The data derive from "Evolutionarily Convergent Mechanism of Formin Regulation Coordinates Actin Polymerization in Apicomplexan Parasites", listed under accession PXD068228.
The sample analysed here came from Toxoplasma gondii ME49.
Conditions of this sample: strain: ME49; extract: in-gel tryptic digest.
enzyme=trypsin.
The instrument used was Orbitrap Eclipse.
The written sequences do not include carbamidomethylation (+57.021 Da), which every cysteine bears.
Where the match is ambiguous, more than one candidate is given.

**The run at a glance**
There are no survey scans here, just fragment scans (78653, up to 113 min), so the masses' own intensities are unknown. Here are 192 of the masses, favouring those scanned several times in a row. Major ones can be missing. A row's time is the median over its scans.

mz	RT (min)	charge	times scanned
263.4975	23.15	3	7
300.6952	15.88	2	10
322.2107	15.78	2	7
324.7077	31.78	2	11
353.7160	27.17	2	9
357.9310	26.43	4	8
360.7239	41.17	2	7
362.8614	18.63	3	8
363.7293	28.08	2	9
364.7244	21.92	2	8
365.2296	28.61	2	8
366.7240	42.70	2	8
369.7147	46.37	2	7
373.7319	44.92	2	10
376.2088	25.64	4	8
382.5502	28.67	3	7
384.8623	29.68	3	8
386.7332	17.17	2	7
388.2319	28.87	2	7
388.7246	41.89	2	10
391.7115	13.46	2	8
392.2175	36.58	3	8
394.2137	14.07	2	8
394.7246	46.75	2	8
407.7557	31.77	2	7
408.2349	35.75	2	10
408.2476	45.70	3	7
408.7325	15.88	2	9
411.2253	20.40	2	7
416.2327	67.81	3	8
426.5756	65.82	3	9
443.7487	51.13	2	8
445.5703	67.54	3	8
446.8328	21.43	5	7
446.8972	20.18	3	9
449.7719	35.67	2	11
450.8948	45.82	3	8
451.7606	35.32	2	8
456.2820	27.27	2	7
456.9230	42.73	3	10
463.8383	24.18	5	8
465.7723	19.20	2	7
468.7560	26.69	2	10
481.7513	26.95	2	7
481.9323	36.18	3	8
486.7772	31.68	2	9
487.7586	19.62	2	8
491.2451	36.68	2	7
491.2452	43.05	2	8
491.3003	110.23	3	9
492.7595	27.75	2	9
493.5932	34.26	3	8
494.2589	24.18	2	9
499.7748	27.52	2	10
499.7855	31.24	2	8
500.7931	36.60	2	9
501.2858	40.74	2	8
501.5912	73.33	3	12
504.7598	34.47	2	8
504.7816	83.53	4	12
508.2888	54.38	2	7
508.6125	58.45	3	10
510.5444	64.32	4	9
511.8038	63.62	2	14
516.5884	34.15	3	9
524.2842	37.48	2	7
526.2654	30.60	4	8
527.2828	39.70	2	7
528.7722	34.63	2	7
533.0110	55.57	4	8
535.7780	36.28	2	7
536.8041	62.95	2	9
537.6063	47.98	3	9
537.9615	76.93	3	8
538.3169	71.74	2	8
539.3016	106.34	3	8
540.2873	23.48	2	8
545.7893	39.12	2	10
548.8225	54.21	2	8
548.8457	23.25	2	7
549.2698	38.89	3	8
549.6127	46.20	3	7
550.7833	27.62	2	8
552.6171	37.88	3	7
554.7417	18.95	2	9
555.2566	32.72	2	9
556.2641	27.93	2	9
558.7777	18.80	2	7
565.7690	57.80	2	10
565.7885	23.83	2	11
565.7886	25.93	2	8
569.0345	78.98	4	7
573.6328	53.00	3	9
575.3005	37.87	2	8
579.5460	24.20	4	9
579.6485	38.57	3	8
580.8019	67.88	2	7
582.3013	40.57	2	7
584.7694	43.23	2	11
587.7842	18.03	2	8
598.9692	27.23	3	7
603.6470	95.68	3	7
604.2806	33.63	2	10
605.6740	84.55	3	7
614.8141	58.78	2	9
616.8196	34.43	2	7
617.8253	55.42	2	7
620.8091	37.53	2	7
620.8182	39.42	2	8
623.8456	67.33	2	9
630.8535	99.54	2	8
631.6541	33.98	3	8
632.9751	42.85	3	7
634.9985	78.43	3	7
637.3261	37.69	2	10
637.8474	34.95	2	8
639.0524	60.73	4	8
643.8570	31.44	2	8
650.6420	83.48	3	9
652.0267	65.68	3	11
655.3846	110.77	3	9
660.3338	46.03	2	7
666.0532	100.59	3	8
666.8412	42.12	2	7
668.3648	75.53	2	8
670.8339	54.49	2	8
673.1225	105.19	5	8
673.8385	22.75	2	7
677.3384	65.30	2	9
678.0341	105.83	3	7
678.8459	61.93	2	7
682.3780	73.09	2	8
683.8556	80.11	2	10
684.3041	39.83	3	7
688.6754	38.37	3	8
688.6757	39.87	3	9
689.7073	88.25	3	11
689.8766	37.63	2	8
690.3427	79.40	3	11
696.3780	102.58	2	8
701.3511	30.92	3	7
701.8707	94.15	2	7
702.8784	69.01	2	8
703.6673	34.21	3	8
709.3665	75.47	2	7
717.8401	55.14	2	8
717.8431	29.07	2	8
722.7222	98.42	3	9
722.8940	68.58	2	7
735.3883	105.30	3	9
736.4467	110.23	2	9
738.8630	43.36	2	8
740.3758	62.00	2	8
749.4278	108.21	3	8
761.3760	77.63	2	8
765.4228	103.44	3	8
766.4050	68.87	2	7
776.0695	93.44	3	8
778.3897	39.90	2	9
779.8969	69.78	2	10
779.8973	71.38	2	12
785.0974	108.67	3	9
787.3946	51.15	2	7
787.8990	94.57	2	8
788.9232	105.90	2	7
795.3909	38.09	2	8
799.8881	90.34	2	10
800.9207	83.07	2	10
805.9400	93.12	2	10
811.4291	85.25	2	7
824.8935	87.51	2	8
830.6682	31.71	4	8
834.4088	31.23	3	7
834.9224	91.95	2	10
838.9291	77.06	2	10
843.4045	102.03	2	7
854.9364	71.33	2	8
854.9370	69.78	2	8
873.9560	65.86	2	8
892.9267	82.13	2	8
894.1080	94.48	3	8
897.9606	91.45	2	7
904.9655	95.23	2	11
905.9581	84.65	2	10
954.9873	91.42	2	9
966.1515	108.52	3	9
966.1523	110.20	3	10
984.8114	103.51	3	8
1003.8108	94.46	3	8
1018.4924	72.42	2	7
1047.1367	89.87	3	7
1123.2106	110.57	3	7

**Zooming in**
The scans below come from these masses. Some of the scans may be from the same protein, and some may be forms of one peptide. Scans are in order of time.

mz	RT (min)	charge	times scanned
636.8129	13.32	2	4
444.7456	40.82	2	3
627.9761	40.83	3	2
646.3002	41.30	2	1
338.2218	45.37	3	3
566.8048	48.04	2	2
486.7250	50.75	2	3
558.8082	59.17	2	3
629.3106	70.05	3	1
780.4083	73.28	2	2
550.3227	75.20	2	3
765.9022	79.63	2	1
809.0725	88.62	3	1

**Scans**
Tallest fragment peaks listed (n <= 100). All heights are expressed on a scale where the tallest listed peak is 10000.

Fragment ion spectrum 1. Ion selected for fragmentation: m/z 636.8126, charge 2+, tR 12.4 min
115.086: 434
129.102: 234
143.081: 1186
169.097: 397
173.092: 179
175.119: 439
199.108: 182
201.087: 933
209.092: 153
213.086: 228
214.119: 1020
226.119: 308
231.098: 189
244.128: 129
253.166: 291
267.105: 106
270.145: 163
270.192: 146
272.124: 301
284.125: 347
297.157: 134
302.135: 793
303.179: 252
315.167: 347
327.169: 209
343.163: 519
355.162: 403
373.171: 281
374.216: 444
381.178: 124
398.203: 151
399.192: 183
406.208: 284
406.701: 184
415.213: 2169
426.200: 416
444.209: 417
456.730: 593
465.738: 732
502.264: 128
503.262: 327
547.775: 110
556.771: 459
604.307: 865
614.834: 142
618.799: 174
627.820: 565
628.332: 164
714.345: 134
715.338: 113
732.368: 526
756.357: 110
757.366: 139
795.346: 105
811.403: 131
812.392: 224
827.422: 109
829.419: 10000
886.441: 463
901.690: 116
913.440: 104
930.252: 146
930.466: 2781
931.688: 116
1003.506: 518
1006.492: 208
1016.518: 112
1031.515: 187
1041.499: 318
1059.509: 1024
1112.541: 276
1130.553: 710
Interpreted peaks:
175.119  y1
303.179  y2
374.216  y3
503.262  y4
604.307  y5
732.368  y6
829.419  y7
415.213  y7 2+
930.466  y8
465.738  y8 2+
1059.509  y9
1130.553  y10
143.081  b2
214.119  b3
343.163  b4
444.209  b5
715.338  y6-NH3
811.403  y7-H2O
812.392  y7-NH3
406.208  y7-H2O 2+
406.701  y7-NH3 2+
913.440  y8-NH3
456.730  y8-H2O 2+
1041.499  y9-H2O
1112.541  y10-H2O
556.771  y10-H2O 2+
426.200  b5-H2O
115.086  a2
315.167  a4
173.092  internal AE-CO
199.108  internal TP
201.087  internal AE
213.086  internal ET-H2O
226.119  internal PQ
231.098  internal ET
272.124  internal AAE
284.125  internal AET-H2O
302.135  internal AET
327.169  internal TPQ
373.171  internal AAET
399.192  internal AETP
Possible peptides:
#1 AAAETPQTEAQR (prob. 0.99)
Source protein: Uncharacterized protein (TGME49_233890, S8GJS5)

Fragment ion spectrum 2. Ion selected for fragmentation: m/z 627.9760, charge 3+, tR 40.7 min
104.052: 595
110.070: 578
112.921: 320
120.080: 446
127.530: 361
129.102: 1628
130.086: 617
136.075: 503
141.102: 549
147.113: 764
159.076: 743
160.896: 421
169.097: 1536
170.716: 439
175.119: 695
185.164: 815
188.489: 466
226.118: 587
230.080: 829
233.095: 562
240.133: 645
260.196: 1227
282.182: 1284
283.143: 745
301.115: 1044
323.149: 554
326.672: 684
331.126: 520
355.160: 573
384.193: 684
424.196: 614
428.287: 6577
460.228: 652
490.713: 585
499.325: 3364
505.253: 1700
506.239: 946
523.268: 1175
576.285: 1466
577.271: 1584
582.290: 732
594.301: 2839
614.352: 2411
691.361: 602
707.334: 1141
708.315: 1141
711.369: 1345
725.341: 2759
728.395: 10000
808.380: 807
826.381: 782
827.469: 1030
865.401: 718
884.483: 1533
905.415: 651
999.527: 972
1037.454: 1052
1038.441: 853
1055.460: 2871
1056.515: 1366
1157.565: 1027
Interpreted peaks:
147.113  y1
260.196  y2
428.287  y4
499.325  y5
614.352  y6
728.395  y7
827.469  y8
884.483  y9
999.527  y10
1056.515  y11
1157.565  y12
323.149  b3
424.196  b4
523.268  b5
594.301  b6
725.341  b7
826.381  b8
1055.460  b11
129.102  y1-H2O
130.086  y1-NH3
711.369  y7-NH3
505.253  b5-H2O
506.239  b5-NH3
576.285  b6-H2O
577.271  b6-NH3
707.334  b7-H2O
708.315  b7-NH3
808.380  b8-H2O
865.401  b9-H2O
490.713  b10-H2O 2+
1037.454  b11-H2O
1038.441  b11-NH3
141.102  internal AP-CO
159.076  internal TG
169.097  internal AP
233.095  internal MT
240.133  internal APA
282.182  internal PAL
301.115  internal NDA
331.126  internal TGDG
355.160  internal DAPA
104.052  imm M
110.070  imm H
Possible peptides:
#1 QGHTVAMTGDGVNDAPALK (prob. 0.99)
Source protein: P-type sodium-transporting ATPase4 (TGME49_278660, S8EPT0)

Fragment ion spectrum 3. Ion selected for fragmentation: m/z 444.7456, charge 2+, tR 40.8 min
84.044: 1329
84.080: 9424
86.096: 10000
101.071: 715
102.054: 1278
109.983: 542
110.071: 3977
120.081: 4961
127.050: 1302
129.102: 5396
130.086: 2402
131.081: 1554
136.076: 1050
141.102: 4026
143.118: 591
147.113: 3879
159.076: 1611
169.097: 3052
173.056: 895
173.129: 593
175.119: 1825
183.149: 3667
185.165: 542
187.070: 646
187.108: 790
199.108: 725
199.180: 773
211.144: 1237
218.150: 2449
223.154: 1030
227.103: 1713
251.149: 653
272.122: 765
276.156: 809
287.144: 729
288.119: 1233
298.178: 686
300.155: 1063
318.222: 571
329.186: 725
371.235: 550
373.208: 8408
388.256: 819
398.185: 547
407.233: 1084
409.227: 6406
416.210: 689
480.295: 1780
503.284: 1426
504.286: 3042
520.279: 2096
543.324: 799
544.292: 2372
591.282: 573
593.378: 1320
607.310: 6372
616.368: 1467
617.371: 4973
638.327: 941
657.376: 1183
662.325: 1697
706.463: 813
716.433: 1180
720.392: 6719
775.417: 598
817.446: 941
Interpreted peaks:
147.113  y1
276.156  y2
373.208  y3
520.279  y4
607.310  y5
720.392  y6
817.446  y7
409.227  y7 2+
169.097  b2
129.102  y1-H2O
130.086  y1-NH3
141.102  a2
183.149  internal PL-CO
199.108  internal PE-CO
211.144  internal PL
227.103  internal PE
298.178  internal PLS
84.044  imm E-H2O
84.080  imm K-NH3
86.096  imm L/I
102.054  imm E
120.081  imm F
Possible peptides:
#1 APLSFPEK (prob. 0.99)
Source protein: Uncharacterized protein (TGME49_233890, S8GJS5)

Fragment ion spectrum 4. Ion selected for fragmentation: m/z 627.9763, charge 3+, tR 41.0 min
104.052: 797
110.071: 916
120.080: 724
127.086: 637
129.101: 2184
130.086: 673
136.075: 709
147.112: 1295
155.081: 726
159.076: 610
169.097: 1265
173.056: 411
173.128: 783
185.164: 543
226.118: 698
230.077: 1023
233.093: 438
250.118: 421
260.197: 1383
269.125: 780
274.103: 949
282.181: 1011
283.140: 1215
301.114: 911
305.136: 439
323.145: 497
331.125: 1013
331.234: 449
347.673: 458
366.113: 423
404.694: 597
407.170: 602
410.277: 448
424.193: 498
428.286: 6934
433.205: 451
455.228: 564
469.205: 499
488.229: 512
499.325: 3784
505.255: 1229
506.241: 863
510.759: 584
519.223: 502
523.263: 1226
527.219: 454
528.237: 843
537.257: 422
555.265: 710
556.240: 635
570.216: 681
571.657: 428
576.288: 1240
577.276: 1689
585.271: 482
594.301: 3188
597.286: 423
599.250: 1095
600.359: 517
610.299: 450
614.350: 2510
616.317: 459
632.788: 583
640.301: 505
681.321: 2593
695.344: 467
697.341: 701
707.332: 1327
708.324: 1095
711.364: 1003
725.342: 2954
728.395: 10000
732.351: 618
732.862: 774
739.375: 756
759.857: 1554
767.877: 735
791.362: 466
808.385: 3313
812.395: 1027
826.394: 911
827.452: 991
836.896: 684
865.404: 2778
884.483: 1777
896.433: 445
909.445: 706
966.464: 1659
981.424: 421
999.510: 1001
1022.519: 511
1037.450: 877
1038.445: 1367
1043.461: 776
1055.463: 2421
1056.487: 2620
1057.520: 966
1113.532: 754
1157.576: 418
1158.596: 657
Same precursor as scan 2 and at about the same time. The peaks in common include scan 2's y4, y5, y6, y7, y8, y9, y10 and y12.
Interpreted peaks:
147.112  y1
260.197  y2
331.234  y3
428.286  y4
499.325  y5
614.350  y6
728.395  y7
827.452  y8
884.483  y9
999.510  y10
1157.576  y12
323.145  b3
424.193  b4
523.263  b5
594.301  b6
725.342  b7
826.394  b8
1055.463  b11
528.237  b11 2+
129.101  y1-H2O
130.086  y1-NH3
410.277  y4-H2O
711.364  y7-NH3
305.136  b3-H2O
407.170  b4-NH3
505.255  b5-H2O
506.241  b5-NH3
576.288  b6-H2O
577.276  b6-NH3
707.332  b7-H2O
708.324  b7-NH3
808.385  b8-H2O
404.694  b8-H2O 2+
865.404  b9-H2O
433.205  b9-H2O 2+
981.424  b10-NH3
1037.450  b11-H2O
1038.445  b11-NH3
519.223  b11-H2O 2+
697.341  a7
159.076  internal TG
169.097  internal AP
173.056  internal GD
230.077  internal ND
233.093  internal MT
274.103  internal TGD
282.181  internal PAL
301.114  internal NDA
331.125  internal TGDG
104.052  imm M
110.071  imm H
Possible peptides:
#1 QGHTVAMTGDGVNDAPALK (prob. 0.99)
Source protein: P-type sodium-transporting ATPase4 (TGME49_278660, S8EPT0)

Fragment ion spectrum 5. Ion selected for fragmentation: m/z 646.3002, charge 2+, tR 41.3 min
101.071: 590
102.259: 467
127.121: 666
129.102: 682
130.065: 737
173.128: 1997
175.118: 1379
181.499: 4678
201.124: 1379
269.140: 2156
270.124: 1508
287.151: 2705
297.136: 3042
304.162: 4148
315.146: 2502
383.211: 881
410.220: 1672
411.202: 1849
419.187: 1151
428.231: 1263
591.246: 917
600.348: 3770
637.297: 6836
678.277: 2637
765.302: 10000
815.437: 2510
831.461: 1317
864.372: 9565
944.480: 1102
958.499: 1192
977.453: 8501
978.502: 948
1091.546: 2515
Interpreted peaks:
175.118  y1
304.162  y2
419.187  y3
591.246  y5
678.277  y6
765.302  y7
864.372  y8
977.453  y9
315.146  b2
428.231  b3
297.136  b2-H2O
410.220  b3-H2O
411.202  b3-NH3
101.071  a1
287.151  a2
637.297  precursor-H2O 2+
Possible peptides:
#1 QWIVSSGDDER (prob. 0.99)
Source protein: Uncharacterized protein (TGME49_233890, S8GJS5)

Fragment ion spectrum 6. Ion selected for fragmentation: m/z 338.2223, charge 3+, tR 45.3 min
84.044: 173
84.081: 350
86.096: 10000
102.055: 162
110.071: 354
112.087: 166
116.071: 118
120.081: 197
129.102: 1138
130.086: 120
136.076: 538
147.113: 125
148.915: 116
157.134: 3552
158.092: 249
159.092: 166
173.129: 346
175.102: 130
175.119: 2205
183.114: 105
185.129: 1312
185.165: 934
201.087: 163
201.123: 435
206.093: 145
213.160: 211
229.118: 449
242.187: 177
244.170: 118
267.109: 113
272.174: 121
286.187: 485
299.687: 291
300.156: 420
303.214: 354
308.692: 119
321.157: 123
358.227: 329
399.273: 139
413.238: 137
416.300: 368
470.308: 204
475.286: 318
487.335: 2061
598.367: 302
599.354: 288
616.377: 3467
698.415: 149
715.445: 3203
Interpreted peaks:
175.119  y1
303.214  y2
416.300  y3
487.335  y4
244.170  y4 2+
616.377  y5
308.692  y5 2+
715.445  y6
358.227  y6 2+
185.129  b2
158.092  y1-NH3
286.187  y2-NH3
399.273  y3-NH3
470.308  y4-NH3
598.367  y5-H2O
599.354  y5-NH3
299.687  y5-H2O 2+
698.415  y6-NH3
157.134  a2
185.165  internal IV-CO
201.087  internal EA
201.123  internal VE-CO
213.160  internal IV
229.118  internal VE
242.187  internal LK
300.156  internal VEA
413.238  internal AIVE
84.044  imm E-H2O
84.081  imm K-NH3
86.096  imm L/I
102.055  imm E
112.087  imm R-NH3
Possible peptides:
#1 IAIVEALKR (prob. 0.99)
Source protein: P-type sodium-transporting ATPase4 (TGME49_278660, S8EPT0)

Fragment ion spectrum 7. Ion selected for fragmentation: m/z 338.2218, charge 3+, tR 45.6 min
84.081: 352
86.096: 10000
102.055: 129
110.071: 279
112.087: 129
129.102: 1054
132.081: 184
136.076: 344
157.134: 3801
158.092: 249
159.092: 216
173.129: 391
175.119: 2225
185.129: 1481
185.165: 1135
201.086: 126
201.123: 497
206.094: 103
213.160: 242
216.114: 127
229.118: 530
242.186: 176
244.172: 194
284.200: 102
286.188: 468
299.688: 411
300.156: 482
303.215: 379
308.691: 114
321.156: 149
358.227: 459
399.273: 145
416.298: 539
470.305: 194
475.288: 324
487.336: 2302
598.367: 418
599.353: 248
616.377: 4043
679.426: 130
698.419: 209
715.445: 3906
Same precursor as scan 6 and at about the same time. Shared peaks include that scan's y2, y3, y4, y4 2+, y5, y5 2+, y6 and y6 2+.
Interpreted peaks:
175.119  y1
303.215  y2
416.298  y3
487.336  y4
244.172  y4 2+
616.377  y5
308.691  y5 2+
715.445  y6
358.227  y6 2+
185.129  b2
158.092  y1-NH3
286.188  y2-NH3
399.273  y3-NH3
470.305  y4-NH3
598.367  y5-H2O
599.353  y5-NH3
299.688  y5-H2O 2+
698.419  y6-NH3
157.134  a2
185.165  internal IV-CO
201.086  internal EA
201.123  internal VE-CO
213.160  internal IV
229.118  internal VE
242.186  internal LK
300.156  internal VEA
84.081  imm K-NH3
86.096  imm L/I
102.055  imm E
112.087  imm R-NH3
Possible peptides:
#1 IAIVEALKR (prob. 0.99)
Source protein: P-type sodium-transporting ATPase4 (TGME49_278660, S8EPT0)

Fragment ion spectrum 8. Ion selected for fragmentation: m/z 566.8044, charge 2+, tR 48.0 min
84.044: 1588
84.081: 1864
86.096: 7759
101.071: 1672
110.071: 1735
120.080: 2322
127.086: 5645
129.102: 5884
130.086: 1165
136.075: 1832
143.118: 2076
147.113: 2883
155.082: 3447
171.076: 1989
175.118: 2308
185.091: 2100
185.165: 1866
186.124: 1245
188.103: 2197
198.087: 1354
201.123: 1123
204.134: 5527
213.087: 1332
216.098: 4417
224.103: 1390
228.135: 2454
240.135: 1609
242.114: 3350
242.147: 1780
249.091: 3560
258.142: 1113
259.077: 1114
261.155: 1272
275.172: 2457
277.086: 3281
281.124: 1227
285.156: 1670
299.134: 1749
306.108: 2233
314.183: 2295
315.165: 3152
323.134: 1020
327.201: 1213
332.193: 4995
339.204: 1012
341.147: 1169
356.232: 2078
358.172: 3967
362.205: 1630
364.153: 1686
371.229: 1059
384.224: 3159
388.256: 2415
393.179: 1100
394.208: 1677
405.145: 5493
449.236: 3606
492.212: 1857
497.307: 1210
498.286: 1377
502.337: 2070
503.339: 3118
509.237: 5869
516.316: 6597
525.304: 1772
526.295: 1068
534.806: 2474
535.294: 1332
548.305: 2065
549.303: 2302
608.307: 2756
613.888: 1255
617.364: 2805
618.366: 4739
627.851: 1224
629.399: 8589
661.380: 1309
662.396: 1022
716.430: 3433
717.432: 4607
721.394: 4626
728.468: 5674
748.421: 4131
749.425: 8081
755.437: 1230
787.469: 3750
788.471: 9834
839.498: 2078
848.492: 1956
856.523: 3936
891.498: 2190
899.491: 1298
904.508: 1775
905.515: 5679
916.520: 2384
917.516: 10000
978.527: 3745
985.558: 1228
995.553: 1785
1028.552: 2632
Interpreted peaks:
147.113  y1
204.134  y2
275.172  y3
388.256  y4
516.316  y6
629.399  y7
728.468  y8
856.523  y9
985.558  y10
277.086  b2
405.145  b3
129.102  y1-H2O
130.086  y1-NH3
186.124  y2-H2O
258.142  y3-NH3
371.229  y4-NH3
839.498  y9-NH3
213.087  b2-CH4SO
259.077  b2-H2O
341.147  b3-CH4SO
249.091  a2
534.806  precursor-CH4SO 2+
84.044  imm E-H2O
84.081  imm K-NH3
86.096  imm L/I
101.071  imm Q
Possible peptides:
#1 M(ox)EQVLGALAGK (prob. 0.99)
Source protein: P-type sodium-transporting ATPase4 (TGME49_278660, S8EPT0)

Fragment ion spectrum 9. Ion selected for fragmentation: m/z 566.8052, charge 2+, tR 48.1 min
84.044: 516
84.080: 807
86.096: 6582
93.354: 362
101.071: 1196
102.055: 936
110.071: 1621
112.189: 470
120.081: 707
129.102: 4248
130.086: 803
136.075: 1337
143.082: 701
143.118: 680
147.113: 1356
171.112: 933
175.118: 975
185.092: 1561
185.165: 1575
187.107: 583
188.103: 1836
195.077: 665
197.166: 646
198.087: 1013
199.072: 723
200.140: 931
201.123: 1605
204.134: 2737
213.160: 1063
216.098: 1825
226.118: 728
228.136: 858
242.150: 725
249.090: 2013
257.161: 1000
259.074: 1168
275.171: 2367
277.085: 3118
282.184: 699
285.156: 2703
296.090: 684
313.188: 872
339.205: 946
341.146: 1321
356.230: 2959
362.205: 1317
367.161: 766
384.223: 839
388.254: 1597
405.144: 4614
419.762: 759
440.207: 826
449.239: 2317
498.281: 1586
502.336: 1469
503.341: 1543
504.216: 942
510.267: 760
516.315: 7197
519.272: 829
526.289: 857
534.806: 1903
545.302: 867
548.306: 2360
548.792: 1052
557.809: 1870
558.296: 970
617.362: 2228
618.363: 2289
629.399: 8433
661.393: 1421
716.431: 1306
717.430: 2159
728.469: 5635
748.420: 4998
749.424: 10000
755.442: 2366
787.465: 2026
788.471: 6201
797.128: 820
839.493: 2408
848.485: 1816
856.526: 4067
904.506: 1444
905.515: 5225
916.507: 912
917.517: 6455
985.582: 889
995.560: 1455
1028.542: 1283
Same precursor as scan 8 and at about the same time. Shared peaks include scan 8's y1, y2, y3, y4, y6, y7, y8 and y9.
Interpreted peaks:
147.113  y1
204.134  y2
275.171  y3
388.254  y4
516.315  y6
629.399  y7
728.469  y8
856.526  y9
277.085  b2
405.144  b3
504.216  b4
129.102  y1-H2O
130.086  y1-NH3
187.107  y2-NH3
257.161  y3-H2O
839.493  y9-NH3
259.074  b2-H2O
341.146  b3-CH4SO
249.090  a2
534.806  precursor-CH4SO 2+
558.296  precursor-NH3 2+
242.150  internal LGA
313.188  internal GALA
84.044  imm E-H2O
84.080  imm K-NH3
86.096  imm L/I
101.071  imm Q
102.055  imm E
Possible peptides:
#1 M(ox)EQVLGALAGK (prob. 0.99)
Source protein: P-type sodium-transporting ATPase4 (TGME49_278660, S8EPT0)

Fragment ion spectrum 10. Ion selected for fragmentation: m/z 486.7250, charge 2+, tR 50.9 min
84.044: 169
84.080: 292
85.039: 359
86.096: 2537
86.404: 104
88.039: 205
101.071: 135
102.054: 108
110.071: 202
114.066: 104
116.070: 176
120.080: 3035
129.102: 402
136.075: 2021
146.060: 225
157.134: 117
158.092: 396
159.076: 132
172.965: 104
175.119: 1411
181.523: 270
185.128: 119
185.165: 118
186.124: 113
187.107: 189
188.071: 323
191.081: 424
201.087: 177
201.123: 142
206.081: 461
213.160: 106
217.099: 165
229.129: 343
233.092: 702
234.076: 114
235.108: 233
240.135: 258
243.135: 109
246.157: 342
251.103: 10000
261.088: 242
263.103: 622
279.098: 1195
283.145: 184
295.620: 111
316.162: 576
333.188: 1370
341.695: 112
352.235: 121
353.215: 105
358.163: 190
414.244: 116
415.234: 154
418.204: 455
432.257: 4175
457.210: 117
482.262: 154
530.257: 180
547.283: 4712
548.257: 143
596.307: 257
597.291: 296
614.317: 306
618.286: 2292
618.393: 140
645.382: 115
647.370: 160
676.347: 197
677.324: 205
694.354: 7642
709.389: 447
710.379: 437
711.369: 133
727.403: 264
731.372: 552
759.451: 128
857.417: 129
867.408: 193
Interpreted peaks:
175.119  y1
246.157  y2
333.188  y3
432.257  y4
547.283  y5
694.354  y6
857.417  y7
279.098  b2
158.092  y1-NH3
229.129  y2-NH3
316.162  y3-NH3
414.244  y4-H2O
415.234  y4-NH3
530.257  y5-NH3
676.347  y6-H2O
677.324  y6-NH3
261.088  b2-H2O
88.039  a1
251.103  a2
159.076  internal SA
187.107  internal VS
235.108  internal FD-CO
263.103  internal FD
120.080  imm F
136.075  imm Y
Possible peptides:
#1 DYFDVSAR (prob. 0.99)
Source protein: P-type sodium-transporting ATPase4 (TGME49_278660, S8EPT0)
Another precursor seems to contribute: QKLEDILAENER (3+, m/z 486.59): y3 418.204, b5 614.317, y5 618.286, b6 727.403, y6 731.372

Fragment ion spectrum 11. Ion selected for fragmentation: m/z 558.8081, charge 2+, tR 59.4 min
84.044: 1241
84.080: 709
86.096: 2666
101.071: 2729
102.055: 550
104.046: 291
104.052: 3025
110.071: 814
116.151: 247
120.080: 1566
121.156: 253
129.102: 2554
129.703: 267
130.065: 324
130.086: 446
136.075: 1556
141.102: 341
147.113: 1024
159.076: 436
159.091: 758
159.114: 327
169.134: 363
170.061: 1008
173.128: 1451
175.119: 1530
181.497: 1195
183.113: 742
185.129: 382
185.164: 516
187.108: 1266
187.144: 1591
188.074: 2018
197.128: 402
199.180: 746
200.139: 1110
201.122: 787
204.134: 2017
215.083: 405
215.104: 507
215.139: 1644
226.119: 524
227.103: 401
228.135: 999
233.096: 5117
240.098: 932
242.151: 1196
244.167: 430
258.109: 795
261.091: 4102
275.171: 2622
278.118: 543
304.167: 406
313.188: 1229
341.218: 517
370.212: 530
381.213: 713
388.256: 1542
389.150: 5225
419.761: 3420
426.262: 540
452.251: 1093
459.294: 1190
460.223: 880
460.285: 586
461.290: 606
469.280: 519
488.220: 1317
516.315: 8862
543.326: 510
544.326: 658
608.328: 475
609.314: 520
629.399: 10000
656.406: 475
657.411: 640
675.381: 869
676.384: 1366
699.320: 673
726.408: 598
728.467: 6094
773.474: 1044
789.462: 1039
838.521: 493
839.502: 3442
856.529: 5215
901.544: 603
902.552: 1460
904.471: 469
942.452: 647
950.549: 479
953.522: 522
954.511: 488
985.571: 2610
Against scan 8, the neutral mass is about 15.99 Da lighter. Recurring here: that scan's y2, y3, y4, y6, y7, y8, y9 and y10. Shifted by that mass: scan 8's b2 to 261.091, b3 to 389.150.
Interpreted peaks:
147.113  y1
204.134  y2
275.171  y3
388.256  y4
459.294  y5
516.315  y6
629.399  y7
728.467  y8
856.529  y9
985.571  y10
261.091  b2
389.150  b3
488.220  b4
129.102  y1-H2O
130.086  y1-NH3
187.108  y2-NH3
839.502  y9-NH3
233.096  a2
460.223  a4
185.129  internal AL
200.139  internal QV-CO
228.135  internal QV
240.098  internal EQ-H2O
242.151  internal LGA
258.109  internal EQ
313.188  internal GALA
341.218  internal QVL
84.044  imm E-H2O
84.080  imm K-NH3
86.096  imm L/I
101.071  imm Q
102.055  imm E
104.052  imm M
Possible peptides:
#1 MEQVLGALAGK (prob. 0.99)
Source protein: P-type sodium-transporting ATPase4 (TGME49_278660, S8EPT0)

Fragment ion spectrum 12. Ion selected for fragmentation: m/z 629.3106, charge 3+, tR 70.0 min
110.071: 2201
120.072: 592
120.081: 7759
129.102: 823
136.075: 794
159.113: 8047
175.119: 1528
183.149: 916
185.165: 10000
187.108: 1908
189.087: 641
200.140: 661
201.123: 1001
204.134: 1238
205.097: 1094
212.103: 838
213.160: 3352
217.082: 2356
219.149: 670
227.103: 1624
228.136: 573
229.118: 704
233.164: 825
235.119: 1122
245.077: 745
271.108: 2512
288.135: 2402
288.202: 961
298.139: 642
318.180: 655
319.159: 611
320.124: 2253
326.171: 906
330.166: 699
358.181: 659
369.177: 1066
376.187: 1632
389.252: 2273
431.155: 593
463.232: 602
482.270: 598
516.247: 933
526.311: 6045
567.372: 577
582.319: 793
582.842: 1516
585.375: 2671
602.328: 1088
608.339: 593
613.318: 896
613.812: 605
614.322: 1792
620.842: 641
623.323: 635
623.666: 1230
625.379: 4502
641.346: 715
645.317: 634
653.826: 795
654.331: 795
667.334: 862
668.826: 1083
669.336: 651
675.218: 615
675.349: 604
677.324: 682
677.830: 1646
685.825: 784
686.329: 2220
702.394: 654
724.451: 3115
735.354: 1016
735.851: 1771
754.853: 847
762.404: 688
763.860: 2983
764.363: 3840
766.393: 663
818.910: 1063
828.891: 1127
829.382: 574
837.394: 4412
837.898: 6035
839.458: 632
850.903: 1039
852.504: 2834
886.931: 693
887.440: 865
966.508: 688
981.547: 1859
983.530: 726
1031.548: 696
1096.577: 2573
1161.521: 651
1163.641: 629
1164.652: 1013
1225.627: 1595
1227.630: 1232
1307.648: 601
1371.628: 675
Interpreted peaks:
175.119  y1
288.202  y2
389.252  y3
526.311  y4
625.379  y5
724.451  y6
852.504  y7
981.547  y8
1096.577  y9
1225.627  y10
613.318  y10 2+
677.830  y11 2+
735.354  y12 2+
763.860  y13 2+
837.394  y14 2+
886.931  y15 2+
213.160  b2
482.270  y8-H2O 2+
668.826  y11-H2O 2+
754.853  y13-H2O 2+
828.891  y14-NH3 2+
185.165  a2
200.140  internal QV-CO
205.097  internal FG
217.082  internal DE-CO
228.136  internal QV
245.077  internal DE
320.124  internal FGD
110.071  imm H
120.081  imm F
735.851  y12 2+ M+1
764.363  y13 2+ M+1
837.898  y14 2+ M+1
887.440  y15 2+ M+1
Possible peptides:
#1 LVFGDEEDEQVVHTLR (prob. 0.90)
Source protein: Uncharacterized protein (TGME49_233890, S8GJS5)

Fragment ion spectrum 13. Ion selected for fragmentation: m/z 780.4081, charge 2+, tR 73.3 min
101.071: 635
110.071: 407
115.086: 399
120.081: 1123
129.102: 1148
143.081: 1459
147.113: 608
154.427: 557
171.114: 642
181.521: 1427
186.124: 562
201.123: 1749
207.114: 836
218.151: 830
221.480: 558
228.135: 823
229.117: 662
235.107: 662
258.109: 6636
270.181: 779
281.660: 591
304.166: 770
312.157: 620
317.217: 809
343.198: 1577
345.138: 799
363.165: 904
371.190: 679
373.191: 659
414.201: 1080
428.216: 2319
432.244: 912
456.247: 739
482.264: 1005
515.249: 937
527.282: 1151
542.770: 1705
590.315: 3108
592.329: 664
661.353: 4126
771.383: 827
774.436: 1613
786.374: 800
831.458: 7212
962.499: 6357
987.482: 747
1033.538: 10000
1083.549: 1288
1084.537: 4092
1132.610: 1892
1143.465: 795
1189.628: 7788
Interpreted peaks:
147.113  y1
218.151  y2
317.217  y3
432.244  y4
590.315  y6
661.353  y7
774.436  y8
831.458  y9
962.499  y10
1033.538  y11
1132.610  y12
1189.628  y13
143.081  b2
258.109  b3
371.190  b4
428.216  b5
527.282  b6
786.374  b9
129.102  y1-H2O
201.123  y2-NH3
115.086  a2
343.198  a4
171.114  internal IG
228.135  internal GVA
229.117  internal DI
270.181  internal IGV
373.191  internal AMGI
Possible peptides:
#1 AADIGVAMGIAGTDVAK (prob. 0.99)
Source protein: P-type sodium-transporting ATPase4 (TGME49_278660, S8EPT0)

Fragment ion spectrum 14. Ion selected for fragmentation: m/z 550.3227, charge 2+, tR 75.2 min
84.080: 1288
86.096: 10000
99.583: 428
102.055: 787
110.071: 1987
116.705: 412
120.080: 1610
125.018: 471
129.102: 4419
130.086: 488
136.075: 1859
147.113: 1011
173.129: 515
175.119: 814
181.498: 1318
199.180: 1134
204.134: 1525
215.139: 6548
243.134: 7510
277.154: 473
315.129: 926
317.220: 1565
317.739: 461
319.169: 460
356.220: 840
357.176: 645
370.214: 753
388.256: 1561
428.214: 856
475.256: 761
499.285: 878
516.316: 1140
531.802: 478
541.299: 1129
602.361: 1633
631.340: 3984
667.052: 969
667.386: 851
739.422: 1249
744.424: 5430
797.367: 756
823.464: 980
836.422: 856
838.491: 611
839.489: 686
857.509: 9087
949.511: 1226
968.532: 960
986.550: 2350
Interpreted peaks:
147.113  y1
204.134  y2
317.220  y3
388.256  y4
516.316  y5
631.340  y6
744.424  y7
857.509  y8
986.550  y9
243.134  b2
356.220  b3
129.102  y1-H2O
130.086  y1-NH3
499.285  y5-NH3
968.532  y9-H2O
215.139  a2
315.129  internal DQA
357.176  internal LDQ
428.214  internal LDQA
84.080  imm K-NH3
86.096  imm L/I
102.055  imm E
Possible peptides:
#1 LELLDQALGK (prob. 0.99)
Source protein: Uncharacterized protein (TGME49_233890, S8GJS5)

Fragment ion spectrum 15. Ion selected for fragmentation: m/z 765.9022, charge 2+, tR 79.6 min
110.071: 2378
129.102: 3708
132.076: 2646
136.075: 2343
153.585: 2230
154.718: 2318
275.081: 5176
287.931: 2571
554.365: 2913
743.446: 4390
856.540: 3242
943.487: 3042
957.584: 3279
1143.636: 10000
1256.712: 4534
Interpreted peaks:
743.446  y7
856.540  y8
957.584  y9
1143.636  y11
1256.712  y12
275.081  b2
129.102  y1-H2O
Possible peptides:
#1 NCLGETLLNGLQAK (prob. 0.90)
Source protein: Uncharacterized protein (TGME49_233890, S8GJS5)

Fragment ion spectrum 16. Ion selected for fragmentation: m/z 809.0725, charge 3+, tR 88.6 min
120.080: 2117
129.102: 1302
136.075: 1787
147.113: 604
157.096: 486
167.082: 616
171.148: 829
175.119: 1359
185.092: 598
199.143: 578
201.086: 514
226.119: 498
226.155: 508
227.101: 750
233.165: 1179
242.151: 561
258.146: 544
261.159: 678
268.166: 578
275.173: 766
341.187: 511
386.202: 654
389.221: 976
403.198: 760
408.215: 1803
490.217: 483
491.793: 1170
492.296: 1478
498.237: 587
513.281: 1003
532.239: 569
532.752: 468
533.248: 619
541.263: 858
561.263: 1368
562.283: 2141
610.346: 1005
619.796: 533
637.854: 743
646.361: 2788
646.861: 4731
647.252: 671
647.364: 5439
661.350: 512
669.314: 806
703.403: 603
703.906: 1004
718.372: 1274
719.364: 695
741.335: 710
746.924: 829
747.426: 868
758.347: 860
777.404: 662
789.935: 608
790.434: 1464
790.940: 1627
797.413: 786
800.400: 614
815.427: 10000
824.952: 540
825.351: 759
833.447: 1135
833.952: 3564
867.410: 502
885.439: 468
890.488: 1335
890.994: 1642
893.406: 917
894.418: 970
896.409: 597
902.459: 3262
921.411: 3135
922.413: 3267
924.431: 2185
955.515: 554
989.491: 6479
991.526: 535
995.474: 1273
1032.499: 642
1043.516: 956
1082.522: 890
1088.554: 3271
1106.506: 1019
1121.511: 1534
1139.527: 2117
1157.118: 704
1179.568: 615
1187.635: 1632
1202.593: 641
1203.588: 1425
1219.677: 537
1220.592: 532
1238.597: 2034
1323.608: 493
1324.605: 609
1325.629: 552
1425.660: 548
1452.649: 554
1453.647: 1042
Interpreted peaks:
147.113  y1
275.173  y2
562.283  y5
661.350  y6
718.372  y7
815.427  y8
408.215  y8 2+
902.459  y9
989.491  y10
1088.554  y11
1187.635  y12
261.159  b2
389.221  b3
825.351  b6
924.431  b7
995.474  b8
1139.527  b10
1238.597  b11
129.102  y1-H2O
258.146  y2-NH3
386.202  y3-H2O
797.413  y8-H2O
885.439  y9-NH3
1121.511  b10-H2O
1220.592  b11-H2O
233.165  a2
541.263  internal PGVSAE
120.080  imm F
Possible peptides:
#1 FLQFCEVASGVVVSSPGVSAEQK (prob. 0.99)
Source protein: Uncharacterized protein (TGME49_233890, S8GJS5)

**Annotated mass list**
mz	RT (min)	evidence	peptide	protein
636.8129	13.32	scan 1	AAAETPQTEAQR	Uncharacterized protein (S8GJS5)
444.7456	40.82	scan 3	APLSFPEK	Uncharacterized protein (S8GJS5)
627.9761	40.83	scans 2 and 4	QGHTVAMTGDGVNDAPALK	P-type sodium-transporting ATPase4 (S8EPT0)
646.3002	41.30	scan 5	QWIVSSGDDER	Uncharacterized protein (S8GJS5)
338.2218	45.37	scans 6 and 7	IAIVEALKR	P-type sodium-transporting ATPase4 (S8EPT0)
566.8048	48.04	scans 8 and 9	M(ox)EQVLGALAGK	P-type sodium-transporting ATPase4 (S8EPT0)
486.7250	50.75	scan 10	DYFDVSAR	P-type sodium-transporting ATPase4 (S8EPT0)
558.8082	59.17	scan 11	MEQVLGALAGK	P-type sodium-transporting ATPase4 (S8EPT0)
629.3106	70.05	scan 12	LVFGDEEDEQVVHTLR	Uncharacterized protein (S8GJS5)
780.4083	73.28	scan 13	AADIGVAMGIAGTDVAK	P-type sodium-transporting ATPase4 (S8EPT0)
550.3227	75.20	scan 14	LELLDQALGK	Uncharacterized protein (S8GJS5)
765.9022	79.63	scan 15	NCLGETLLNGLQAK	Uncharacterized protein (S8GJS5)
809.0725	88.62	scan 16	FLQFCEVASGVVVSSPGVSAEQK	Uncharacterized protein (S8GJS5)

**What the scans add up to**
- Scans 1, 3, 5, 12, 14, 15 and 16: 7 peptides of Uncharacterized protein (TGME49_233890, S8GJS5). These scans cover residues 169-202, 275-286, 397-410, 556-563, 571-580 and 605-620 of its 683 residues.
- Scans 2, 4, 6, 7, 8, 9, 10, 11 and 13: 5 peptides of P-type sodium-transporting ATPase4 (TGME49_278660, S8EPT0). These scans cover residues 909-953, 1146-1156 and 1214-1221 of its 1338 residues.